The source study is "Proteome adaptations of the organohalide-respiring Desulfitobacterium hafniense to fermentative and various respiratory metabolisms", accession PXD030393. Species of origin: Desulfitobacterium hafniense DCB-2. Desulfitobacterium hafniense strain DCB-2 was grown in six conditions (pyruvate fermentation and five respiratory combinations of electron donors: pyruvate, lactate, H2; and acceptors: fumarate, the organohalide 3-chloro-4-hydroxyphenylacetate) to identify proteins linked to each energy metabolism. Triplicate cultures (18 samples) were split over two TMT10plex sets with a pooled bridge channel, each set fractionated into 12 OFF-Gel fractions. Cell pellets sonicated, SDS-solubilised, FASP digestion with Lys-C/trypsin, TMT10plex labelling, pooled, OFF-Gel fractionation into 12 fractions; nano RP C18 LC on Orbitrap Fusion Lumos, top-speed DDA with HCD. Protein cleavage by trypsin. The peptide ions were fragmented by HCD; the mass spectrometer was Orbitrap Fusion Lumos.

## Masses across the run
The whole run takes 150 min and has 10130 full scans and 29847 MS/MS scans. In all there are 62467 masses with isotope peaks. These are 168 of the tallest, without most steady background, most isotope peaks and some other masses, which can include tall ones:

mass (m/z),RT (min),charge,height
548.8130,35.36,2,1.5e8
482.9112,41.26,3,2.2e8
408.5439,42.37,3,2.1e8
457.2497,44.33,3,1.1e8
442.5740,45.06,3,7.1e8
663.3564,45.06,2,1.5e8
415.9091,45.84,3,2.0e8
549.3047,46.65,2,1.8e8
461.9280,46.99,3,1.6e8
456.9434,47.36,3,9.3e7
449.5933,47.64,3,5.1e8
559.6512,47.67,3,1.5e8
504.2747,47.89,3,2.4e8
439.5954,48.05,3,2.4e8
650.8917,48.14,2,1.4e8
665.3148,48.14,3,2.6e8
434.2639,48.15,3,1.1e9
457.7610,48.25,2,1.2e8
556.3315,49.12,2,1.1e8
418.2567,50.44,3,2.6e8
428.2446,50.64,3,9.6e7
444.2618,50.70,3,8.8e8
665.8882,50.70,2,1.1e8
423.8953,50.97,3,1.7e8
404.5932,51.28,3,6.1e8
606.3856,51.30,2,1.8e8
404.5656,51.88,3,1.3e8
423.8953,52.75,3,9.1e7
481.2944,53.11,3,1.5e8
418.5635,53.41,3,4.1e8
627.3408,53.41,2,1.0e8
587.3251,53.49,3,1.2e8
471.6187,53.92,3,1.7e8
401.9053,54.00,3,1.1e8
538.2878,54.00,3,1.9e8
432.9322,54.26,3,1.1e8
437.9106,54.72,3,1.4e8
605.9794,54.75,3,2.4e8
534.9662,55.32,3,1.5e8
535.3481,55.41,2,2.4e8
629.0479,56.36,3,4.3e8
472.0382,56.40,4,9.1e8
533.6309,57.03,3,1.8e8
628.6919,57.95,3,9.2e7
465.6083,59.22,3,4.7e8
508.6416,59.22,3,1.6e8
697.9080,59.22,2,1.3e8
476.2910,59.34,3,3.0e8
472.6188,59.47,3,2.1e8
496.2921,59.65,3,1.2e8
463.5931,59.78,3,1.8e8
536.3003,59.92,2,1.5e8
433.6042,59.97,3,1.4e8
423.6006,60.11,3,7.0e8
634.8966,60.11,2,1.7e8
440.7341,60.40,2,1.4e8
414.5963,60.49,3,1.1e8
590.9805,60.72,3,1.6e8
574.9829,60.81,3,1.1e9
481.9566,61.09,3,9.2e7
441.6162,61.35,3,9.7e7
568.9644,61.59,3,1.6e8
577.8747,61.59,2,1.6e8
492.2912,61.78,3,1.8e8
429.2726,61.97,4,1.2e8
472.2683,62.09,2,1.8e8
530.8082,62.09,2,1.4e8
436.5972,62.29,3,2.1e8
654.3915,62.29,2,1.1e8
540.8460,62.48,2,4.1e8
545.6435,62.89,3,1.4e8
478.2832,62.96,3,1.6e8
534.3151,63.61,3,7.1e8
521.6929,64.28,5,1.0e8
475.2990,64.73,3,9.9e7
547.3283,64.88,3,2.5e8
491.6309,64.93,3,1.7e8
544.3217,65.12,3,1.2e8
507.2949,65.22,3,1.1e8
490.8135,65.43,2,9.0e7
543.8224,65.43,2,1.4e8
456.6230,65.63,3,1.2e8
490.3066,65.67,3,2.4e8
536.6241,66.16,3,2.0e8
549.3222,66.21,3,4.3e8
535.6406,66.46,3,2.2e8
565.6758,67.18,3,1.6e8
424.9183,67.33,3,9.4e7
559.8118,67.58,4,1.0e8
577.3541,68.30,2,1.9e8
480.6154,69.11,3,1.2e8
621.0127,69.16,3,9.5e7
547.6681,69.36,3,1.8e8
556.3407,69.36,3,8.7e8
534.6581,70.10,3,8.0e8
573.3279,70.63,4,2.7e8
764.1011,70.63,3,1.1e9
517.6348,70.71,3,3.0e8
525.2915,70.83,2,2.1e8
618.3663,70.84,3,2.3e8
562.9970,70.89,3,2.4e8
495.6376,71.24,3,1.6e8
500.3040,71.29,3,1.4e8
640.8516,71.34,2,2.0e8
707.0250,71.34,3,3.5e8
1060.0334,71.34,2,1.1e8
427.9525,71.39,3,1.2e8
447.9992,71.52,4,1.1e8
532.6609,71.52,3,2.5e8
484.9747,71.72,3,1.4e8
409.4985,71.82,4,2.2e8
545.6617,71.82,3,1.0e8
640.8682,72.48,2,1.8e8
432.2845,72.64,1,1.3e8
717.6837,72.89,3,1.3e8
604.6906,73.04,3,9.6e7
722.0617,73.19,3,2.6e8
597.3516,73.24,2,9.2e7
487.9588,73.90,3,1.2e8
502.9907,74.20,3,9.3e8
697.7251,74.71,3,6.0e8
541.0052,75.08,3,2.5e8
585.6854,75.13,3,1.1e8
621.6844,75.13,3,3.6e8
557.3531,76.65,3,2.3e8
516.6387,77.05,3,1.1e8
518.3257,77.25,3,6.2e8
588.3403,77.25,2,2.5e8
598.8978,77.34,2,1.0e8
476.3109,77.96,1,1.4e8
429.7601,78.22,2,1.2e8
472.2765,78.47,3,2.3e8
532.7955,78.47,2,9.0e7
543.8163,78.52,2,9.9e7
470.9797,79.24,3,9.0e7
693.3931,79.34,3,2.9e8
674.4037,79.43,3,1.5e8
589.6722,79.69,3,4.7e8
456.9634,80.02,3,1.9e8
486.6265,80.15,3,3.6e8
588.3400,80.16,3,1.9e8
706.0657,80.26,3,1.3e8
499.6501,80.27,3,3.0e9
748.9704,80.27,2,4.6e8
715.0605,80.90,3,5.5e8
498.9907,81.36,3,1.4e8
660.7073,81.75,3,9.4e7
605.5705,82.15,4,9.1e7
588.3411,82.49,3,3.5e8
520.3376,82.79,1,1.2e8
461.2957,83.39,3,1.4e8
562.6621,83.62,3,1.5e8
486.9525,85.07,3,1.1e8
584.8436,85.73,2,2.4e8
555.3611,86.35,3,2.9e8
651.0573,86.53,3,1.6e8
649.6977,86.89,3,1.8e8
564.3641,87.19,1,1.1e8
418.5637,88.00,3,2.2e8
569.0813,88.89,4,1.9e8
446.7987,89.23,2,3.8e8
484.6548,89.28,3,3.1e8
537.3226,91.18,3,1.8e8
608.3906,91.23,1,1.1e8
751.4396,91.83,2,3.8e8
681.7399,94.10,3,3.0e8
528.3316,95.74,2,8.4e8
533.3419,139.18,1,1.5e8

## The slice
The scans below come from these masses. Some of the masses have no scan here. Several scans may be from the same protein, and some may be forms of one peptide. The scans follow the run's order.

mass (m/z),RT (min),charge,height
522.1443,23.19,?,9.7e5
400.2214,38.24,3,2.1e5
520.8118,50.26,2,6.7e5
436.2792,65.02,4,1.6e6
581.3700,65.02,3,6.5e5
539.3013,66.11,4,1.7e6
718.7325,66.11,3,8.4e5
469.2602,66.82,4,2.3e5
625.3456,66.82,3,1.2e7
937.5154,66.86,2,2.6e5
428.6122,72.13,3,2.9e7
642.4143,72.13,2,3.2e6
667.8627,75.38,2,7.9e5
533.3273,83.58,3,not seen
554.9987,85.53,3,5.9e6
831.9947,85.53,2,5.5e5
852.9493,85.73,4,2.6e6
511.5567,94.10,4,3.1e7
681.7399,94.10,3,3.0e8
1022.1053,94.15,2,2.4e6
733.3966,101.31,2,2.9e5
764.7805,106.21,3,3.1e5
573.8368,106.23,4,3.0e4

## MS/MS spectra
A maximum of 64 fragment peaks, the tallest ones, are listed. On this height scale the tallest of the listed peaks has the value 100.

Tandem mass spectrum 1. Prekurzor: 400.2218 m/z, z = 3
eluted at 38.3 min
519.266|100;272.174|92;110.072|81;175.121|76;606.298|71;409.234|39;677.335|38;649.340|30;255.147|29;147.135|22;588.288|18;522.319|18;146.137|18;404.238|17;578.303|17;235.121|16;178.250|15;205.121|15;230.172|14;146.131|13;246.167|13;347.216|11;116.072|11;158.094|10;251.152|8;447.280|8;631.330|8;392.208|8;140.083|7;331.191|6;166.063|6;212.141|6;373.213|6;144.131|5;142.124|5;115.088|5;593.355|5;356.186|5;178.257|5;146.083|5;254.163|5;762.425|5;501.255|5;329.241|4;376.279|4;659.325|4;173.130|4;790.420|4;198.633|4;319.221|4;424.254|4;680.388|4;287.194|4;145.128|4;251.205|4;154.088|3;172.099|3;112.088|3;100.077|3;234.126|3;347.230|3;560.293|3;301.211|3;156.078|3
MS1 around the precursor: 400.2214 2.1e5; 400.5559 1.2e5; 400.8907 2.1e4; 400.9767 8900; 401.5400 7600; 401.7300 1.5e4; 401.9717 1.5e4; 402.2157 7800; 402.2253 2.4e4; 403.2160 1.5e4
Interpretation: none found

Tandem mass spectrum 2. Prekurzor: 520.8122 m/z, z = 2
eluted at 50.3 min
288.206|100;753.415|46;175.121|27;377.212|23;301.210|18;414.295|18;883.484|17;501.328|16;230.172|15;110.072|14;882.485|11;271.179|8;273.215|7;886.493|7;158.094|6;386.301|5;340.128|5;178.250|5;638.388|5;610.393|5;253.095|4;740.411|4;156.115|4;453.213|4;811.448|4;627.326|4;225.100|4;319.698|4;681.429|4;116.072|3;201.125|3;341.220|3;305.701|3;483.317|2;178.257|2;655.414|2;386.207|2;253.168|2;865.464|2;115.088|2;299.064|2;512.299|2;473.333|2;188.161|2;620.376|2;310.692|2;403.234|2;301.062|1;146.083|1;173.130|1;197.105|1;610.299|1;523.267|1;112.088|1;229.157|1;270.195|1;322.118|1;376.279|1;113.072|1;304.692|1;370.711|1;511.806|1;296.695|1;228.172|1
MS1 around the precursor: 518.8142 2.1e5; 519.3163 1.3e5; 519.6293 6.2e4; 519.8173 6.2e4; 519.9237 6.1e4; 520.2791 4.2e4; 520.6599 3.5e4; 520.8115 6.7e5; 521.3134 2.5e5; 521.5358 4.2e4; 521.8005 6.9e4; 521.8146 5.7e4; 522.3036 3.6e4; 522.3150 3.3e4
Interpretation: (+229.16)-AISHDLR
Confidence: confident, 99%
Ion assignments: y1 = 175.121, y2 = 288.206, y3 = 403.234, y5 = 627.326, y6 = 740.411, y6++ = 370.711, b1 = 301.210, b2 = 414.295, b3 = 501.328, b4 = 638.388, b4++ = 319.698, b5 = 753.415, b5++ = 377.212, y1-NH3 = 158.094, y2-H2O = 270.195, y2-NH3 = 271.179, y3-NH3 = 386.207, y4-NH3 = 523.267, y5-NH3 = 610.299, b3-H2O = 483.317, b4-H2O = 620.376, b4-H2O++ = 310.692, a1 = 273.215, a2 = 386.301, a3 = 473.333, a4 = 610.393, precursor-H2O++ = 511.806, precursor-NH3++ = 512.299, internal IS-CO = 173.130, internal SH-CO = 197.105, internal IS = 201.125, internal SH = 225.100, internal HD = 253.095, internal SHD-H2O = 322.118, internal SHD = 340.128, internal ISHD = 453.213, imm(H) = 110.072, imm(R-NH3) = 112.088, whole tag = 230.172

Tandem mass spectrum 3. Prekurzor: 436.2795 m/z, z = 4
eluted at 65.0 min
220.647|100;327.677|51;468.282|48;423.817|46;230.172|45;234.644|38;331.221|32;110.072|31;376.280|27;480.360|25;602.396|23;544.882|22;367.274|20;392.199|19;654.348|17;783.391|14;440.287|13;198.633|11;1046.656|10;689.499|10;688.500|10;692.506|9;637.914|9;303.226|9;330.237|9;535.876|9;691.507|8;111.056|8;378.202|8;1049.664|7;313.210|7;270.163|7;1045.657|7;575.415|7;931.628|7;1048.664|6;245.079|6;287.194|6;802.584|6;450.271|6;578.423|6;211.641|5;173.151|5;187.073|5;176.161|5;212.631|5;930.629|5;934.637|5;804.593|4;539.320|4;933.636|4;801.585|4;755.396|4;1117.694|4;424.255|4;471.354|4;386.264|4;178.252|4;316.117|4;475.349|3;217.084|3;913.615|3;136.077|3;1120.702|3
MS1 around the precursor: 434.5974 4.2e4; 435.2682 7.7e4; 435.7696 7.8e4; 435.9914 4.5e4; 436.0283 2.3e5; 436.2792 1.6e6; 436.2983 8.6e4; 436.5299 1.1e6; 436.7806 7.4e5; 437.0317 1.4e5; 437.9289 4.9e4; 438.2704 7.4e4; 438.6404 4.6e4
Interpretation: (+229.16)-THADEILK(+229.16)K(+229.16)
Confidence: confident, 99%
Ion assignments: y1 = 376.280, y2++ = 367.274, y3++ = 423.817, y4++ = 480.360, y5++ = 544.882, y6++ = 602.396, y7++ = 637.914, b1 = 331.221, b2 = 468.282, b2++ = 234.644, b3 = 539.320, b3++ = 270.163, b4 = 654.348, b4++ = 327.677, b5 = 783.391, b5++ = 392.199, y5-H2O++ = 535.876, b2-H2O = 450.271, a1 = 303.226, a2 = 440.287, a5 = 755.396, internal AD = 187.073, internal DE-CO = 217.084, internal DE = 245.079, internal ADE = 316.117, internal LK(+229.16) = 471.354, imm(H) = 110.072, whole tag = 230.172

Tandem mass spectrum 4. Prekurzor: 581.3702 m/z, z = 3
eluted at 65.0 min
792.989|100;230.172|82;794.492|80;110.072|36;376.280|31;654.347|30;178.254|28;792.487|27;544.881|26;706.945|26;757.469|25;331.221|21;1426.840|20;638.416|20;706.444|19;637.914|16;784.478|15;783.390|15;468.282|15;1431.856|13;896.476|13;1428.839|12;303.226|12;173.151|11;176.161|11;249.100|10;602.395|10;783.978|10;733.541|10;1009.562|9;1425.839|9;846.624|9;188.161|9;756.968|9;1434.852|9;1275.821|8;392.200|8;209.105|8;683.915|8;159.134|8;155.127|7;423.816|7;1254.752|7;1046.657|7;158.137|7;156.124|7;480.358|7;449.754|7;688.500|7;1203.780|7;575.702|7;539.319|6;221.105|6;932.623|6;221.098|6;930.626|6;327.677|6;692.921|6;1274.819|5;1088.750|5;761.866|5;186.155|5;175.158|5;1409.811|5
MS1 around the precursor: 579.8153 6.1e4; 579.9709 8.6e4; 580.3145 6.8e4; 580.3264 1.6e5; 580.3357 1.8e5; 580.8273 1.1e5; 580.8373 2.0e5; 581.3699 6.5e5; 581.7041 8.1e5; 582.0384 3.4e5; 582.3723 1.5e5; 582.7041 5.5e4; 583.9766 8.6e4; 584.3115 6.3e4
The same neutral mass as scan 3, at another charge and at about the same time. Recurring here: that scan's b5, b5++, y1, y3++, y4++, y5++, y6++ and y7++.
Interpretation: (+229.16)-THADEILK(+229.16)K(+229.16)
Confidence: confident, 99%
Ion assignments: y1 = 376.280, y2 = 733.541, y3 = 846.624, y3++ = 423.816, y4++ = 480.358, y5 = 1088.750, y5++ = 544.881, y6 = 1203.780, y6++ = 602.395, y7 = 1274.819, y7++ = 637.914, y8++ = 706.444, b1 = 331.221, b2 = 468.282, b3 = 539.319, b4 = 654.347, b4++ = 327.677, b5 = 783.390, b5++ = 392.200, b6 = 896.476, b7 = 1009.562, b8++ = 683.915, a1 = 303.226, imm(H) = 110.072, whole tag = 230.172, y7++ isotope = 638.416, y8++ isotope = 706.945, y7 isotope = 1275.821

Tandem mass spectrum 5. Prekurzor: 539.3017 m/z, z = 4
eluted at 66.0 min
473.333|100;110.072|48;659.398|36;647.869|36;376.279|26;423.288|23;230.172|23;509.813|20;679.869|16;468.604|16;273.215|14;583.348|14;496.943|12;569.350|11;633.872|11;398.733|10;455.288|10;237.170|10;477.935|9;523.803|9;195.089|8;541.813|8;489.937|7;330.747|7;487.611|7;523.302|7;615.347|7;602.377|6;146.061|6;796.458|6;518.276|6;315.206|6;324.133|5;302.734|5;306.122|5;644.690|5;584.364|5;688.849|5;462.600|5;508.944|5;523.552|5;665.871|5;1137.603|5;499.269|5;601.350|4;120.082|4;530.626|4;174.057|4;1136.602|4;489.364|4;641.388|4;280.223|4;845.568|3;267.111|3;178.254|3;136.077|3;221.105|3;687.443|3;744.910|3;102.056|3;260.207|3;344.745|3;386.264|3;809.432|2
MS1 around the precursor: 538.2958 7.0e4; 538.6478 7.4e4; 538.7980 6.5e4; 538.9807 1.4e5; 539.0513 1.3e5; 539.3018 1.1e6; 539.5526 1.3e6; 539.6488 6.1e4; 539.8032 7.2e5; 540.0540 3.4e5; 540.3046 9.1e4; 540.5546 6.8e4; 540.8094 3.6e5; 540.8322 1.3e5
Interpretation: (+229.16)-K(+229.16)TM(+15.99)GW(+3.99)FEHGEPK(+229.16)
Confidence: fairly confident, 85%
Alternatives: none of these - doubtful, 15%
Ion assignments: y1 = 376.279, y2 = 473.333, y2++ = 237.170, y3 = 602.377, y4 = 659.398, y5 = 796.458, y5++ = 398.733, b2++ = 344.745, b5++ = 541.813, b6++ = 615.347, b7++ = 679.869, b8+++ = 499.269, b9+++ = 518.276, y3-H2O = 584.364, y4-H2O = 641.388, precursor-CH4SO++++ = 523.302, internal HG = 195.089, internal EH = 267.111, internal EHG-H2O = 306.122, internal EHG = 324.133, imm(E) = 102.056, imm(H) = 110.072, imm(F) = 120.082, whole tag = 230.172, precursor-CH4SO++++ isotope = 523.552, precursor-CH4SO++++ 2nd isotope = 523.803

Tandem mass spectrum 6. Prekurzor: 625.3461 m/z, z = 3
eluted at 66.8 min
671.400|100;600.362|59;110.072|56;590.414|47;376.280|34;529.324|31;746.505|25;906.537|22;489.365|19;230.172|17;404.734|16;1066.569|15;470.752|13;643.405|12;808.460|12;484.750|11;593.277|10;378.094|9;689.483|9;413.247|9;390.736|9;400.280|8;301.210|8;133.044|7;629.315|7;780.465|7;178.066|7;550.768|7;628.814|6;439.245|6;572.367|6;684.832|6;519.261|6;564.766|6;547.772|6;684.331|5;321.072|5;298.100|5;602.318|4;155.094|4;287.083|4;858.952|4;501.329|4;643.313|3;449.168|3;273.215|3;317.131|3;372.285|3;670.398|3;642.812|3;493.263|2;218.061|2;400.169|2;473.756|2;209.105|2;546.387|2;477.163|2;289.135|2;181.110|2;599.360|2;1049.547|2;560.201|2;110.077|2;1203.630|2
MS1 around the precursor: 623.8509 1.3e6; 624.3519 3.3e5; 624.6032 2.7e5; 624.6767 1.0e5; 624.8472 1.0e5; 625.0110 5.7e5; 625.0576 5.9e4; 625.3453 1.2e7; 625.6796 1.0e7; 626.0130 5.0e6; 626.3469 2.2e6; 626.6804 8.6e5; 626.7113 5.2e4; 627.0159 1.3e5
Interpretation: (+229.16)-AVEAAHC(+57.02)C(+57.02)GVTIK(+229.16)
Confidence: confident, 99%
Ion assignments: y1 = 376.280, y2 = 489.365, y3 = 590.414, y4 = 689.483, y5 = 746.505, y6 = 906.537, y7 = 1066.569, y8 = 1203.630, y8++ = 602.318, b1 = 301.210, b2 = 400.280, b3 = 529.324, b4 = 600.362, b5 = 671.400, b6 = 808.460, b6++ = 404.734, b7++ = 484.750, b8++ = 564.766, b9++ = 593.277, b10++ = 642.812, y7-NH3 = 1049.547, b11-H2O++ = 684.331, a1 = 273.215, a2 = 372.285, a3 = 501.329, a4 = 572.367, a5 = 643.405, a6 = 780.465, internal AH-CO = 181.110, internal AH = 209.105, internal C(+57.02)G = 218.061, internal HC(+57.02) = 298.100, internal C(+57.02)GV = 317.131, internal C(+57.02)C(+57.02) = 321.072, internal C(+57.02)C(+57.02)G = 378.094, internal C(+57.02)C(+57.02)GV = 477.163, imm(H) = 110.072, imm(C(cam)) = 133.044, whole tag = 230.172, b10++ isotope = 643.313, b11-H2O++ isotope = 684.832

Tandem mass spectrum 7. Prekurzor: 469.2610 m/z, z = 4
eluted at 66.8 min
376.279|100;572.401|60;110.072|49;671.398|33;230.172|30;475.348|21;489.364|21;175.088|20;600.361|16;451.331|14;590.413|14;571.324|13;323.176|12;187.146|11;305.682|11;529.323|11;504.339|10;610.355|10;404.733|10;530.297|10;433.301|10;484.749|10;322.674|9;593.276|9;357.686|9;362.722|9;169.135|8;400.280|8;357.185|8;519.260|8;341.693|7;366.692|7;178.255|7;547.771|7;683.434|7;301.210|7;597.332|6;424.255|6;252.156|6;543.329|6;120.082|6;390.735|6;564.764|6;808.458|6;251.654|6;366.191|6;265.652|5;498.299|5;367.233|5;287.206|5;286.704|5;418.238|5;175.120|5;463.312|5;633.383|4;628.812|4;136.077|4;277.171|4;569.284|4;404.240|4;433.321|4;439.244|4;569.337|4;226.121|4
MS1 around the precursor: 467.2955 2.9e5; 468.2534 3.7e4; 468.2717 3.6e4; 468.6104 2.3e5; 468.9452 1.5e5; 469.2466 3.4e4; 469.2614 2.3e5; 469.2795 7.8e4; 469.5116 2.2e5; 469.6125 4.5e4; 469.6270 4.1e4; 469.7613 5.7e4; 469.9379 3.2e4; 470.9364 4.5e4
The same neutral mass as scan 6, in a different charge state and at about the same time. Recurring here: scan 6's b6, b6++, b7++, b8++, b9++, y1, y2 and y3.
Interpretation: (+229.16)-AVEAAHC(+57.02)C(+57.02)GVTIK(+229.16)
Confidence: confident, 99%
Ion assignments: y1 = 376.279, y2 = 489.364, y3 = 590.413, b1 = 301.210, b2 = 400.280, b3 = 529.323, b4 = 600.361, b5 = 671.398, b6 = 808.458, b6++ = 404.733, b7++ = 484.749, b8++ = 564.764, b9++ = 593.276, y3-H2O = 572.401, y3-H2O++ = 286.704, imm(H) = 110.072, whole tag = 230.172

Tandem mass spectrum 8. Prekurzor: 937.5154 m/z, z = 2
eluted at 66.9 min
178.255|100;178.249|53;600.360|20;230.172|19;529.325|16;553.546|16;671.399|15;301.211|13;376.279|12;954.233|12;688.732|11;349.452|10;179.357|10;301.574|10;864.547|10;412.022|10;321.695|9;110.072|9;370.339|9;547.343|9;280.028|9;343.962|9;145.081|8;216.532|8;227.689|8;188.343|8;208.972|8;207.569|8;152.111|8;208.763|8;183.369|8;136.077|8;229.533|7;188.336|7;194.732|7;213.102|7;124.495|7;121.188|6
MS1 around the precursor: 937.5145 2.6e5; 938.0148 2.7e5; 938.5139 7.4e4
The same neutral mass as scan 6, in a different charge state and at about the same time. The peaks in common include that scan's b1, b3, b4, b5 and y1.
Interpretation: (+229.16)-AVEAAHC(+57.02)C(+57.02)GVTIK(+229.16)
Confidence: fairly confident, 90%
Ion assignments: y1 = 376.279, b1 = 301.211, b3 = 529.325, b4 = 600.360, b5 = 671.399, imm(H) = 110.072, whole tag = 230.172

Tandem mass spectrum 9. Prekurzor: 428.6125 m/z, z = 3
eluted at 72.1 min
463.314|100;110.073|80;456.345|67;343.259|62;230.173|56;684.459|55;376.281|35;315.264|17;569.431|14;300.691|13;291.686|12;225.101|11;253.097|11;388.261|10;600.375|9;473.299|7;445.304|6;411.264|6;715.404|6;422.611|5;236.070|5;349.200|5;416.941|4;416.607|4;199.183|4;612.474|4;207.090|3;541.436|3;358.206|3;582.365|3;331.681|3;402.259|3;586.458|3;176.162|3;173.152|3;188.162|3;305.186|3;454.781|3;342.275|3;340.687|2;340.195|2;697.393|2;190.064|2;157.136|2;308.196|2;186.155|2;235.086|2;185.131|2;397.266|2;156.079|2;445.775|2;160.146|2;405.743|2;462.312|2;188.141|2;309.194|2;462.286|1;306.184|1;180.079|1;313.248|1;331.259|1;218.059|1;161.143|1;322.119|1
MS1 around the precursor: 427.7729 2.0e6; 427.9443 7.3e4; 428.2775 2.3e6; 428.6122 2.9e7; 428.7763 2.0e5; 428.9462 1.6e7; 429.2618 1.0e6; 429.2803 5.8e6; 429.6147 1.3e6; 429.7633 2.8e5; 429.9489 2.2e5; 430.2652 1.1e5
Interpretation: (+229.16)-LLIDHSK(+229.16)
Confidence: confident, 99%
Ion assignments: y1 = 376.281, y2 = 463.314, y3 = 600.375, y3++ = 300.691, y4 = 715.404, y4++ = 358.206, b1 = 343.259, b2 = 456.345, b3 = 569.431, b4 = 684.459, b5++ = 411.264, b6++ = 454.781, y2-H2O = 445.304, y3-H2O = 582.365, y3-H2O++ = 291.686, y4-H2O = 697.393, y4-H2O++ = 349.200, y5-H2O++ = 405.743, y6-H2O++ = 462.286, b5-H2O++ = 402.259, b6-H2O++ = 445.775, a1 = 315.264, a3 = 541.436, precursor-H2O+++ = 422.611, internal HS-H2O = 207.090, internal HS = 225.101, internal DH = 253.097, imm(H) = 110.073, whole tag = 230.173

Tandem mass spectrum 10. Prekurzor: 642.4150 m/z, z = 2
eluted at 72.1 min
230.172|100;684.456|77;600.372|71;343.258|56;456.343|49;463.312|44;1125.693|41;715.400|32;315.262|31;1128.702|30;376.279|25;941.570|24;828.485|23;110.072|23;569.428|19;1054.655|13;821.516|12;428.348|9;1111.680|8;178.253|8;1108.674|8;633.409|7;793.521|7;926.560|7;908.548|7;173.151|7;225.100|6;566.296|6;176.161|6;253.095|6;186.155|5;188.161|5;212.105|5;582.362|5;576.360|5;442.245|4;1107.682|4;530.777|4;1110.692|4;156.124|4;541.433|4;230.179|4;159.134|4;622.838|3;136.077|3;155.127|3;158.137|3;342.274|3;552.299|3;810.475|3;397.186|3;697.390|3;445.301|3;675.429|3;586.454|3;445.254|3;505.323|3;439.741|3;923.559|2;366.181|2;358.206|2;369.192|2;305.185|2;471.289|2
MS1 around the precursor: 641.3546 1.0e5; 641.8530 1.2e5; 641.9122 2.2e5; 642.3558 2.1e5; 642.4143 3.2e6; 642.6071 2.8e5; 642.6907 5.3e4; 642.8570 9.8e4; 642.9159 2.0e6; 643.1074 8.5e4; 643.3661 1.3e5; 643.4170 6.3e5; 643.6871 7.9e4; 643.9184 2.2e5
Same neutral mass as scan 9, at another charge and at about the same time. Shared peaks include that scan's b2, b3, b4, y1, y2, y3, y4 and y4++.
Interpretation: (+229.16)-LLIDHSK(+229.16)
Confidence: confident, 99%
Ion assignments: y1 = 376.279, y2 = 463.312, y3 = 600.372, y4 = 715.400, y4++ = 358.206, y5 = 828.485, y6 = 941.570, y6++ = 471.289, b1 = 343.258, b2 = 456.343, b3 = 569.428, b4 = 684.456, b5 = 821.516, b6 = 908.548, y2-H2O = 445.301, y3-H2O = 582.362, y4-H2O = 697.390, y5-H2O = 810.475, y6-H2O = 923.559, a1 = 315.262, a2 = 428.348, a3 = 541.433, a5 = 793.521, precursor-H2O++ = 633.409, internal HS = 225.100, internal DH = 253.095, internal IDH = 366.181, imm(H) = 110.072, whole tag = 230.172

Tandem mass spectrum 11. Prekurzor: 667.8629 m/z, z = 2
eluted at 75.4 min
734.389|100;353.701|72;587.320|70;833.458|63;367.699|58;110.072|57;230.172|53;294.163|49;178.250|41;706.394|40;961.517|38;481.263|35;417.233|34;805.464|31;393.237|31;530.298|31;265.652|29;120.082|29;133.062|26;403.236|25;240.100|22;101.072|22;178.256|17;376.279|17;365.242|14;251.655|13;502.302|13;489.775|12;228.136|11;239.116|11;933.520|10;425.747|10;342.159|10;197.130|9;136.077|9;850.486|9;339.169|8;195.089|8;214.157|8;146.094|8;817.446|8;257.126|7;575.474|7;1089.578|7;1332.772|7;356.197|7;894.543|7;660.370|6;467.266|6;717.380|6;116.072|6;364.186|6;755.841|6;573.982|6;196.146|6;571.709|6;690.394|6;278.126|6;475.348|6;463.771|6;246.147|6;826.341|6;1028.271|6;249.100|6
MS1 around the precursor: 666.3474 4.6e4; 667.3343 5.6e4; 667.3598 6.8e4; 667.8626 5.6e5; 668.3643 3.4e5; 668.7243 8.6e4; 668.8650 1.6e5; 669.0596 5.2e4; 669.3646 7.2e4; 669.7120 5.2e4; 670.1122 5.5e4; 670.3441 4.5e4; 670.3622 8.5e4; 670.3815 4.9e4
Interpretation: (+229.16)-YHGFVQQLN
Confidence: confident, 99%
Ion assignments: y1 = 133.062, y2 = 246.147, b1 = 393.237, b2 = 530.298, b3 = 587.320, b4 = 734.389, b4++ = 367.699, b5 = 833.458, b5++ = 417.233, b6 = 961.517, b6++ = 481.263, b7 = 1089.578, y2-H2O = 228.136, y3-H2O = 356.197, a1 = 365.242, a2 = 502.302, a4 = 706.394, a5 = 805.464, a6 = 933.520, internal HG = 195.089, internal QQ = 257.126, internal HGF = 342.159, imm(Q) = 101.072, imm(H) = 110.072, imm(F) = 120.082, imm(Y) = 136.077, whole tag = 230.172

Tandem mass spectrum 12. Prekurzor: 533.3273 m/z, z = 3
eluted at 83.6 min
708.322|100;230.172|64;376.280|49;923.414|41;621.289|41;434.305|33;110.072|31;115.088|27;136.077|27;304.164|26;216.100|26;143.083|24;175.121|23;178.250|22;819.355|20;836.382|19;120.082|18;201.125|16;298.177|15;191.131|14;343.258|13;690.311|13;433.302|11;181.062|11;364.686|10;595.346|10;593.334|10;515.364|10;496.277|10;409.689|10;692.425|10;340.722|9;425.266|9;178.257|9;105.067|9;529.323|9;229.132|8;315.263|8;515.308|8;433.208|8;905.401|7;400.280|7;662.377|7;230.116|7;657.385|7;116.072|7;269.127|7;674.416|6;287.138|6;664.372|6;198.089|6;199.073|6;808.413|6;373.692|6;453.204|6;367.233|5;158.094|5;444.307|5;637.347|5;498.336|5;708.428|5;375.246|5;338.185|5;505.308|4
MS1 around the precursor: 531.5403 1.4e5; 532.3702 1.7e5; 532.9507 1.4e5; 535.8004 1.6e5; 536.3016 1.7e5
Interpretation: (+229.16)-LHDIIIAGC(+57.02)K(+229.16)
Confidence: confident, 99%
Ion assignments: y1 = 376.280, y3 = 593.334, y4 = 664.372, b1 = 343.258, b3 = 595.346, b3++ = 298.177, b4 = 708.428, a1 = 315.263, imm(H) = 110.072, whole tag = 230.172
Apparently also in the isolation window: (+229.16)-LTFTVGNPDHLR, charge 3, m/z 533.64; its peaks: y1 = 175.121, y3 = 425.266, b2 = 444.307, y5 = 637.347, b4 = 692.425, y7 = 808.413

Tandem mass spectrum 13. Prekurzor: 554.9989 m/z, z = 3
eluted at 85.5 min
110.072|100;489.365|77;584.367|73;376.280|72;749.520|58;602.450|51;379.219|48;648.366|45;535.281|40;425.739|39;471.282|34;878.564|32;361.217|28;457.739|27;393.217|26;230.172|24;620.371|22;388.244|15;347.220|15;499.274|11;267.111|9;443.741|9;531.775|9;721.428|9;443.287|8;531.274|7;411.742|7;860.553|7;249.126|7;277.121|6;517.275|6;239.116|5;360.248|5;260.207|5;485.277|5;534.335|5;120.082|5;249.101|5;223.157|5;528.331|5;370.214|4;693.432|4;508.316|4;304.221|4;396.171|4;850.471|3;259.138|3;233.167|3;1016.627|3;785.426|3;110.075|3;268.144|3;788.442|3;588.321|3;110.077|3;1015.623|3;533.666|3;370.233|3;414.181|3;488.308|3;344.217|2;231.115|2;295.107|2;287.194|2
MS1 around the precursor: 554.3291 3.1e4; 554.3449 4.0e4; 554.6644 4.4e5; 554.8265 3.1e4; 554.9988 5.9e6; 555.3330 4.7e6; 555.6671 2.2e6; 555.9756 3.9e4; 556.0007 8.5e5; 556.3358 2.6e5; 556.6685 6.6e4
Interpretation: (+229.16)-GTM(+15.99)LHEFLIK(+229.16)
Confidence: confident, 99%
Ion assignments: y1 = 376.280, y2 = 489.365, y3 = 602.450, y4 = 749.520, y5 = 878.564, y6 = 1015.623, y6++ = 508.316, b1 = 287.194, b2 = 388.244, b3 = 535.281, b4 = 648.366, b5 = 785.426, b5++ = 393.217, b6++ = 457.739, b7++ = 531.274, y5-H2O = 860.553, b2-H2O = 370.233, b3-CH4SO = 471.282, b3-H2O = 517.275, b4-CH4SO = 584.367, b5-CH4SO = 721.428, b6-CH4SO = 850.471, a2 = 360.248, a4 = 620.371, precursor-CH4SO+++ = 533.666, internal HE-CO = 239.116, internal HE-H2O = 249.101, internal EF-CO = 249.126, internal HE = 267.111, internal EF = 277.121, internal HEF-H2O = 396.171, internal HEF = 414.181, imm(H) = 110.072, imm(F) = 120.082, whole tag = 230.172, b7++ isotope = 531.775, y6 isotope = 1016.627

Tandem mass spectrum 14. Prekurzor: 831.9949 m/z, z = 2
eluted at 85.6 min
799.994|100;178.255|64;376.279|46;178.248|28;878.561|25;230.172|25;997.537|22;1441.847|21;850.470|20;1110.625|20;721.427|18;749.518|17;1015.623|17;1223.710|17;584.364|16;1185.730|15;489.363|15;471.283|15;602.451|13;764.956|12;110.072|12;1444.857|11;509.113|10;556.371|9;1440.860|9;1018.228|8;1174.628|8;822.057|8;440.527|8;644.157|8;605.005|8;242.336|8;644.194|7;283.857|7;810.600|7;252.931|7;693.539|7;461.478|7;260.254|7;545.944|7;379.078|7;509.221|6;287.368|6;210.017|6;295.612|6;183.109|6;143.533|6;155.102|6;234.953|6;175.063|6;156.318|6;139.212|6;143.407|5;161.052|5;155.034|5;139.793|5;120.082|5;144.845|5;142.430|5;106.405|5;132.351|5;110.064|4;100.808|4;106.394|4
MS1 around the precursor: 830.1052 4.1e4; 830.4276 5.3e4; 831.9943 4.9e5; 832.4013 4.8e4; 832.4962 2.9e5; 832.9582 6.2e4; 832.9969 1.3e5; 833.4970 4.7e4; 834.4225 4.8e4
Same neutral mass as scan 13, in a different charge state and at about the same time. Recurring here: scan 13's y1, y2, y3, y4, y5 and y6.
Interpretation: (+229.16)-GTM(+15.99)LHEFLIK(+229.16)
Confidence: confident, 99%
Ion assignments: y1 = 376.279, y2 = 489.363, y3 = 602.451, y4 = 749.518, y5 = 878.561, y6 = 1015.623, b8 = 1174.628, b3-CH4SO = 471.283, b4-CH4SO = 584.364, b5-CH4SO = 721.427, b6-CH4SO = 850.470, b7-CH4SO = 997.537, b8-CH4SO = 1110.625, b9-CH4SO = 1223.710, precursor-CH4SO++ = 799.994, imm(H) = 110.072, imm(F) = 120.082, whole tag = 230.172

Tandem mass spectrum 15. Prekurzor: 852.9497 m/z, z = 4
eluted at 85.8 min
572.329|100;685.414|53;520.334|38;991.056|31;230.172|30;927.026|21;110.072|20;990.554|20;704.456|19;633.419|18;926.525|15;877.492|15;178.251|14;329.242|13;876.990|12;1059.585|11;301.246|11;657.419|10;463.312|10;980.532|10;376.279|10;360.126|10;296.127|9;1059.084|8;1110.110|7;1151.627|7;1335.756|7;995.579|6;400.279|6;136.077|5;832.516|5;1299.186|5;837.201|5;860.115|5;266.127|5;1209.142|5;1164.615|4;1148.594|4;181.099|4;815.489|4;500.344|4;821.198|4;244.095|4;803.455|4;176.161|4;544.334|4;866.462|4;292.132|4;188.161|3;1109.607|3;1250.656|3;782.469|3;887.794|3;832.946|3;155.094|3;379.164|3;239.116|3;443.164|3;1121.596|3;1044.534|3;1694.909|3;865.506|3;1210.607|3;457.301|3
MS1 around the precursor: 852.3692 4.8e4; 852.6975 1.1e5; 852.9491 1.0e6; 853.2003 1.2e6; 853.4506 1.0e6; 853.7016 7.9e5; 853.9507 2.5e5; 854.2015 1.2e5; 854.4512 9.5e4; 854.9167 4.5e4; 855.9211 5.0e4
Interpretation: (+229.16)-VAGDIPM(+15.99)DM(+15.99)THQVFNRPGSVYQALGSK(+229.16)
Confidence: confident, 99%
Ion assignments: y1 = 376.279, y2 = 463.312, y3 = 520.334, y4 = 633.419, y5 = 704.456, y6 = 832.516, y7 = 995.579, y11 = 1335.756, y13++ = 803.455, y14++ = 876.990, y15++ = 926.525, y16++ = 990.554, y17++ = 1059.084, y18++ = 1109.607, b1 = 329.242, b2 = 400.279, b3 = 457.301, b4 = 572.329, b5 = 685.414, b6 = 782.469, b8 = 1044.534, y6-NH3 = 815.489, b7-CH4SO = 865.506, b8-CH4SO = 980.532, a1 = 301.246, a4 = 544.334, a5 = 657.419, internal TH = 239.116, internal AGD = 244.095, internal HQ = 266.127, internal YQ = 292.132, internal PM(+15.99)D = 360.126, imm(H) = 110.072, imm(Y) = 136.077, whole tag = 230.172, y14++ isotope = 877.492, y15++ isotope = 927.026, y16++ isotope = 991.056, y17++ isotope = 1059.585, y18++ isotope = 1110.110

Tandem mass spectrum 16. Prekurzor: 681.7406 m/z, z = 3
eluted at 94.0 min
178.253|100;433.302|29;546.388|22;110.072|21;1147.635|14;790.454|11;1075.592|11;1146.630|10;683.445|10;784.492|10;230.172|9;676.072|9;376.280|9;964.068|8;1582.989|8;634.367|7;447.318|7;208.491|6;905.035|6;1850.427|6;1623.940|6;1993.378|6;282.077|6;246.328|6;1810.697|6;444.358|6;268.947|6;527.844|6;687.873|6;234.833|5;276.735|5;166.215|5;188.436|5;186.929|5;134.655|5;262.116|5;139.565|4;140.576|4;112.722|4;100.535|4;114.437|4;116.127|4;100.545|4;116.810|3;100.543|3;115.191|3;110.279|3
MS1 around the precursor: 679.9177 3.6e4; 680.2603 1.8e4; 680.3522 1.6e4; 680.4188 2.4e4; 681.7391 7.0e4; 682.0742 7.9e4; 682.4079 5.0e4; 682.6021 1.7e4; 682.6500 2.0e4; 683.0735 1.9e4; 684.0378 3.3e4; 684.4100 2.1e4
Interpretation: (+229.16)-TTTTVGLGDALTHLGK(+229.16)
Confidence: confident, 99%
Ion assignments: y1 = 376.280, y2 = 433.302, y3 = 546.388, y4 = 683.445, y5 = 784.492, b4 = 634.367, b6 = 790.454, b9 = 1075.592, b10 = 1146.630, precursor-NH3+++ = 676.072, imm(H) = 110.072, whole tag = 230.172, b10 isotope = 1147.635

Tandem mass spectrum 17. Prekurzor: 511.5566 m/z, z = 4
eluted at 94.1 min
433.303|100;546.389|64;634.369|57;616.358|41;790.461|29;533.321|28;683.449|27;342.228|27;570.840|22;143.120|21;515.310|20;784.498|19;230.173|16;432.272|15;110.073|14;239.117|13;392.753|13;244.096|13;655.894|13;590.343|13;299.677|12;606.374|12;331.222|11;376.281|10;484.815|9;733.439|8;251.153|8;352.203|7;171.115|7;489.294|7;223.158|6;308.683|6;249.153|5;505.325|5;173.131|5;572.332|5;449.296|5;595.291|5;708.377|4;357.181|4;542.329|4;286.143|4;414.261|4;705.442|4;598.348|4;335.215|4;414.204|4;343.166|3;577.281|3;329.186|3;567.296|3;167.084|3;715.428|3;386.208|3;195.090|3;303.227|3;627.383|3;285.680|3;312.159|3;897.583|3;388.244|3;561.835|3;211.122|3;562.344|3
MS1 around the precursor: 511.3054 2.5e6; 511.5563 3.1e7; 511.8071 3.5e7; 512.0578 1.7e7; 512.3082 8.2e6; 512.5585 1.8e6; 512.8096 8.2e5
The same neutral mass as scan 16, in a different charge state and at about the same time. The peaks in common include scan 16's b4, b6, y1, y2, y3, y4 and y5.
Interpretation: (+229.16)-TTTTVGLGDALTHLGK(+229.16)
Confidence: confident, 99%
Ion assignments: y1 = 376.281, y2 = 433.303, y3 = 546.389, y4 = 683.449, y4++ = 342.228, y5 = 784.498, y5++ = 392.753, y6 = 897.583, y6++ = 449.296, y7++ = 484.815, y8++ = 542.329, y9++ = 570.840, y10++ = 627.383, y11++ = 655.894, b1 = 331.222, b2 = 432.272, b3 = 533.321, b4 = 634.369, b5 = 733.439, b6 = 790.461, y9-H2O++ = 561.835, b2-H2O = 414.261, b3-H2O = 515.310, b4-H2O = 616.358, b5-H2O = 715.428, a1 = 303.227, a3 = 505.325, a4 = 606.374, a5 = 705.442, internal GL-CO = 143.120, internal GL = 171.115, internal TH-CO = 211.122, internal HL-CO = 223.158, internal TH = 239.117, internal GDA = 244.096, internal HL = 251.153, internal LGD = 286.143, internal GLGD = 343.166, internal LTH = 352.203, internal LGDA = 357.181, imm(H) = 110.073, whole tag = 230.173

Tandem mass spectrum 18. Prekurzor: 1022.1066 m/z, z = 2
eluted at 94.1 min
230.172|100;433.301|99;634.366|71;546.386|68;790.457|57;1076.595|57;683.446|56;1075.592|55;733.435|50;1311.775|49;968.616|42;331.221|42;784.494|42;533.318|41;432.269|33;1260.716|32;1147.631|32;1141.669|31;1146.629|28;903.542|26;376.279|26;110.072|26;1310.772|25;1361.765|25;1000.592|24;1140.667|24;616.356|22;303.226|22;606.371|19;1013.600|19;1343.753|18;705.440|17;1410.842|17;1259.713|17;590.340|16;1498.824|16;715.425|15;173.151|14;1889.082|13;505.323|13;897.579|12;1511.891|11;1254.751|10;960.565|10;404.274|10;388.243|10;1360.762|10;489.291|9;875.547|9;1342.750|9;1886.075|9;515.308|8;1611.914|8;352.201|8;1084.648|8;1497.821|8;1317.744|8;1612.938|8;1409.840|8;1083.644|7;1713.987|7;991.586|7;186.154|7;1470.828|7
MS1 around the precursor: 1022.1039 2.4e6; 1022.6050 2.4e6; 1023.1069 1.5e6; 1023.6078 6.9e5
The same neutral mass as scan 16, at another charge and at about the same time. The peaks in common include scan 16's b6, b9, b10, y1, y2, y3, y4 and y5.
Interpretation: (+229.16)-TTTTVGLGDALTHLGK(+229.16)
Confidence: confident, 99%
Ion assignments: y1 = 376.279, y2 = 433.301, y3 = 546.386, y4 = 683.446, y5 = 784.494, y6 = 897.579, y7 = 968.616, y8 = 1083.644, y9 = 1140.667, y11 = 1310.772, y12 = 1409.840, b1 = 331.221, b2 = 432.269, b3 = 533.318, b4 = 634.366, b5 = 733.435, b6 = 790.457, b7 = 903.542, b8 = 960.565, b9 = 1075.592, b10 = 1146.629, b11 = 1259.713, b12 = 1360.762, b13 = 1497.821, b3-H2O = 515.308, b4-H2O = 616.356, b5-H2O = 715.425, b12-H2O = 1342.750, a1 = 303.226, a2 = 404.274, a3 = 505.323, a4 = 606.371, a5 = 705.440, a7 = 875.547, precursor-NH3++ = 1013.600, internal LTH = 352.201, imm(H) = 110.072, whole tag = 230.172, b9 isotope = 1076.595, y8 isotope = 1084.648, y9 isotope = 1141.669, b10 isotope = 1147.631

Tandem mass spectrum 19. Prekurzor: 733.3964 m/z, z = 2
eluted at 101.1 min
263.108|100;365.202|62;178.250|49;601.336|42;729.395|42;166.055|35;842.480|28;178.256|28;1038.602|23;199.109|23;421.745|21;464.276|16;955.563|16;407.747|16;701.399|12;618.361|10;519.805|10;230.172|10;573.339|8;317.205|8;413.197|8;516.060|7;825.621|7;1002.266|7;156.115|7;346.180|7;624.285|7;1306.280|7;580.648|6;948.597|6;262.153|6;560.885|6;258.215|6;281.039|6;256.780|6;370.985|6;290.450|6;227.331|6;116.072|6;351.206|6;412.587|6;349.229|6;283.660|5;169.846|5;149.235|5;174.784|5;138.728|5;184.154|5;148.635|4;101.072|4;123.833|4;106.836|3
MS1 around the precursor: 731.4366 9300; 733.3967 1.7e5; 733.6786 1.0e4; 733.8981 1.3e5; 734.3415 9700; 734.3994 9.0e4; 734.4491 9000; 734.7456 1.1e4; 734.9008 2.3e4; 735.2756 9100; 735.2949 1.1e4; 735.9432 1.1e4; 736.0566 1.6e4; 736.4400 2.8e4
Interpretation: (+229.16)-SFHQLLTFPM(+15.99)
Confidence: confident, 98%
Ion assignments: y1 = 166.055, y2 = 263.108, b1 = 317.205, b2 = 464.276, b3 = 601.336, b4 = 729.395, b5 = 842.480, b5++ = 421.745, b6 = 955.563, y2-CH4SO = 199.109, y3-CH4SO = 346.180, b7-H2O = 1038.602, b7-H2O++ = 519.805, a3 = 573.339, a4 = 701.399, internal FHQ = 413.197, imm(Q) = 101.072, whole tag = 230.172

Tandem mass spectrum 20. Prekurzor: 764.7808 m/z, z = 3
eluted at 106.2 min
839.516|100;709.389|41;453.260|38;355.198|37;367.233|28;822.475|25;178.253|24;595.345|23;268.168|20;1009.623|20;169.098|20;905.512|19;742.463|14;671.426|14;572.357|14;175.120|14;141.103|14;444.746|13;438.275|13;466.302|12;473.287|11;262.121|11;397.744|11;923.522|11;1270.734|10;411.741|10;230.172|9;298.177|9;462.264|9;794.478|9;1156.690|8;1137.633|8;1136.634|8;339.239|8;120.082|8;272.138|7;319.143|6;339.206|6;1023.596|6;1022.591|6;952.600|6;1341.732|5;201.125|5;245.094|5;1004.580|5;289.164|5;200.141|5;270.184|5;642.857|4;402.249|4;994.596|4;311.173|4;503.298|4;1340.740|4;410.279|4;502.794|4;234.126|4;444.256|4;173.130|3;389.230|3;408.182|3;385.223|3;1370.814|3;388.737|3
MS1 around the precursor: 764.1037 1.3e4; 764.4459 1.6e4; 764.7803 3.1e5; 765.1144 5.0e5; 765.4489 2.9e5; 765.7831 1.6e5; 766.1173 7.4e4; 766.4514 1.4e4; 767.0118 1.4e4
Interpretation: (+229.16)-HVENITVNFGLPAVVAINR
Confidence: confident, 99%
Ion assignments: y1 = 175.120, y2 = 289.164, y3 = 402.249, y4 = 473.287, y5 = 572.357, y6 = 671.426, y7 = 742.463, y8 = 839.516, y9 = 952.600, y10 = 1009.623, y11 = 1156.690, y12 = 1270.734, b1 = 367.233, b2 = 466.302, b3 = 595.345, b3++ = 298.177, b4 = 709.389, b4++ = 355.198, b5 = 822.475, b5++ = 411.741, b6 = 923.522, b6++ = 462.264, b7 = 1022.591, b8 = 1136.634, y2-NH3 = 272.138, y3-NH3 = 385.223, b6-H2O = 905.512, b6-H2O++ = 453.260, b7-H2O = 1004.580, b7-H2O++ = 502.794, a1 = 339.239, a5 = 794.478, a7 = 994.596, internal PA-CO = 141.103, internal PA = 169.098, internal TV-CO = 173.130, internal TV = 201.125, internal NF-CO = 234.126, internal NF = 262.121, internal GLP = 268.168, internal AVV = 270.184, internal NFG = 319.143, internal GLPA = 339.206, internal PAVVA = 438.275, imm(F) = 120.082, whole tag = 230.172, b7-H2O++ isotope = 503.298, b7 isotope = 1023.596, b8 isotope = 1137.633

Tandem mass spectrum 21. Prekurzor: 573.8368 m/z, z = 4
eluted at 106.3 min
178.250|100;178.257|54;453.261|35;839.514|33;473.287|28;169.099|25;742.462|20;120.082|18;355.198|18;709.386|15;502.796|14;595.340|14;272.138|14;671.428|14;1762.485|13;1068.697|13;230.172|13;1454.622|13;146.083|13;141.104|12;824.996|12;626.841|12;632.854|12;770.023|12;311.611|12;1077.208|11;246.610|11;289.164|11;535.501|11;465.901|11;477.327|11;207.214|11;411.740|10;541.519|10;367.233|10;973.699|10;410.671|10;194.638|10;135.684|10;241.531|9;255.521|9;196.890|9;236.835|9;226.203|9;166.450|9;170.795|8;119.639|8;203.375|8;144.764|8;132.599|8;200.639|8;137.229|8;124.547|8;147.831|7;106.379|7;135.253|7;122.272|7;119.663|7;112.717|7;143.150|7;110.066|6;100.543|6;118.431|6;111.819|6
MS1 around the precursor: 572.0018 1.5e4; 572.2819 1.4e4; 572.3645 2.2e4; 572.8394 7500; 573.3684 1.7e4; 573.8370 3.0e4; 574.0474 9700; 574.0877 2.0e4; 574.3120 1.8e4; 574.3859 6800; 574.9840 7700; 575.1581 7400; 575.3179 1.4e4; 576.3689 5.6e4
Same neutral mass as scan 20, at another charge and at about the same time. Shared peaks include that scan's b4, b4++, b5++, y2, y4, y6, y7 and y8.
Interpretation: (+229.16)-HVENITVNFGLPAVVAINR
Confidence: confident, 99%
Ion assignments: y2 = 289.164, y4 = 473.287, y6 = 671.428, y7 = 742.462, y8 = 839.514, b1 = 367.233, b3 = 595.340, b4 = 709.386, b4++ = 355.198, b5++ = 411.740, y2-NH3 = 272.138, b6-H2O++ = 453.261, b7-H2O++ = 502.796, imm(F) = 120.082, whole tag = 230.172

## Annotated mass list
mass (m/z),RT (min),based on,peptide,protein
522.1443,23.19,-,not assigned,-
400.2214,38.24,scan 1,not assigned,-
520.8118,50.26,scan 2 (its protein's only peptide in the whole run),(+229.16)-AISHDLR,histidine kinase (B8FXM5) (rests on one peptide)
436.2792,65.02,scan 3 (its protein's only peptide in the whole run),(+229.16)-THADEILK(+229.16)K(+229.16),"Transcriptional regulator, MerR family (B8FRZ8) (rests on one peptide)"
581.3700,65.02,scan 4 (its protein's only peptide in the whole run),(+229.16)-THADEILK(+229.16)K(+229.16),"Transcriptional regulator, MerR family (B8FRZ8) (rests on one peptide)"
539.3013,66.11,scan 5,(+229.16)-K(+229.16)TM(+15.99)GW(+3.99)FEHGEPK(+229.16),Uroporphyrinogen decarboxylase (URO-D) domain-containing protein (B8FVZ9)
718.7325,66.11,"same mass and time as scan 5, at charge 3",(+229.16)-K(+229.16)TM(+15.99)GW(+3.99)FEHGEPK(+229.16),Uroporphyrinogen decarboxylase (URO-D) domain-containing protein (B8FVZ9)
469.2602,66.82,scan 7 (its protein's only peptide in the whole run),(+229.16)-AVEAAHC(+57.02)C(+57.02)GVTIK(+229.16),deoC (rests on one peptide)
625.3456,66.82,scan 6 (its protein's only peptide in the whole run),(+229.16)-AVEAAHC(+57.02)C(+57.02)GVTIK(+229.16),deoC (rests on one peptide)
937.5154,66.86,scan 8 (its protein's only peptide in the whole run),(+229.16)-AVEAAHC(+57.02)C(+57.02)GVTIK(+229.16),deoC (rests on one peptide)
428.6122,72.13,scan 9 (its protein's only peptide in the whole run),(+229.16)-LLIDHSK(+229.16),"Transcriptional regulator, XRE family (B8FZM0) (rests on one peptide)"
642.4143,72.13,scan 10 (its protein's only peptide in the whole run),(+229.16)-LLIDHSK(+229.16),"Transcriptional regulator, XRE family (B8FZM0) (rests on one peptide)"
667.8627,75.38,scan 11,(+229.16)-YHGFVQQLN,glgB
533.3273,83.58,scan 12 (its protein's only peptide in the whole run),(+229.16)-LHDIIIAGC(+57.02)K(+229.16),"Transcriptional regulator, LysR family (B8FY74) (rests on one peptide)"
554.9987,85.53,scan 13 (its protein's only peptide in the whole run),(+229.16)-GTM(+15.99)LHEFLIK(+229.16),"Aliphatic sulfonates family ABC transporter, periplsmic ligand-binding protein (B8FQX1) (rests on one peptide)"
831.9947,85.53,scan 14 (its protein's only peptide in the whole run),(+229.16)-GTM(+15.99)LHEFLIK(+229.16),"Aliphatic sulfonates family ABC transporter, periplsmic ligand-binding protein (B8FQX1) (rests on one peptide)"
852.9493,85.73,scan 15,(+229.16)-VAGDIPM(+15.99)DM(+15.99)THQVFNRPGSVYQALGSK(+229.16),Uroporphyrinogen decarboxylase (URO-D) domain-containing protein (B8FVZ9)
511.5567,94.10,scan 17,(+229.16)-TTTTVGLGDALTHLGK(+229.16),fhs2
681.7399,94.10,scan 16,(+229.16)-TTTTVGLGDALTHLGK(+229.16),fhs2
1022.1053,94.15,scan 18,(+229.16)-TTTTVGLGDALTHLGK(+229.16),fhs2
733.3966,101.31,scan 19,(+229.16)-SFHQLLTFPM(+15.99),glgB
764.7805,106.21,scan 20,(+229.16)-HVENITVNFGLPAVVAINR,fhs2
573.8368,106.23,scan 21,(+229.16)-HVENITVNFGLPAVVAINR,fhs2

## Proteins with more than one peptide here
- Scans 5 and 15: 2 peptides of Uroporphyrinogen decarboxylase (URO-D) domain-containing protein (Dhaf_0721, B8FVZ9). These scans cover residues 62-88 and 301-312 of its 391 residues.
- Scans 11 and 19: 2 peptides of 1,4-alpha-glucan branching enzyme GlgB (glgB, Q24VW3). These scans cover residues 407-416 and 502-510 of its 632 residues.
- Scans 16, 17, 18, 20 and 21: 2 peptides of Formate--tetrahydrofolate ligase 2 (fhs2, Q24ZZ8). These scans cover residues 74-89 and 365-383 of its 558 residues.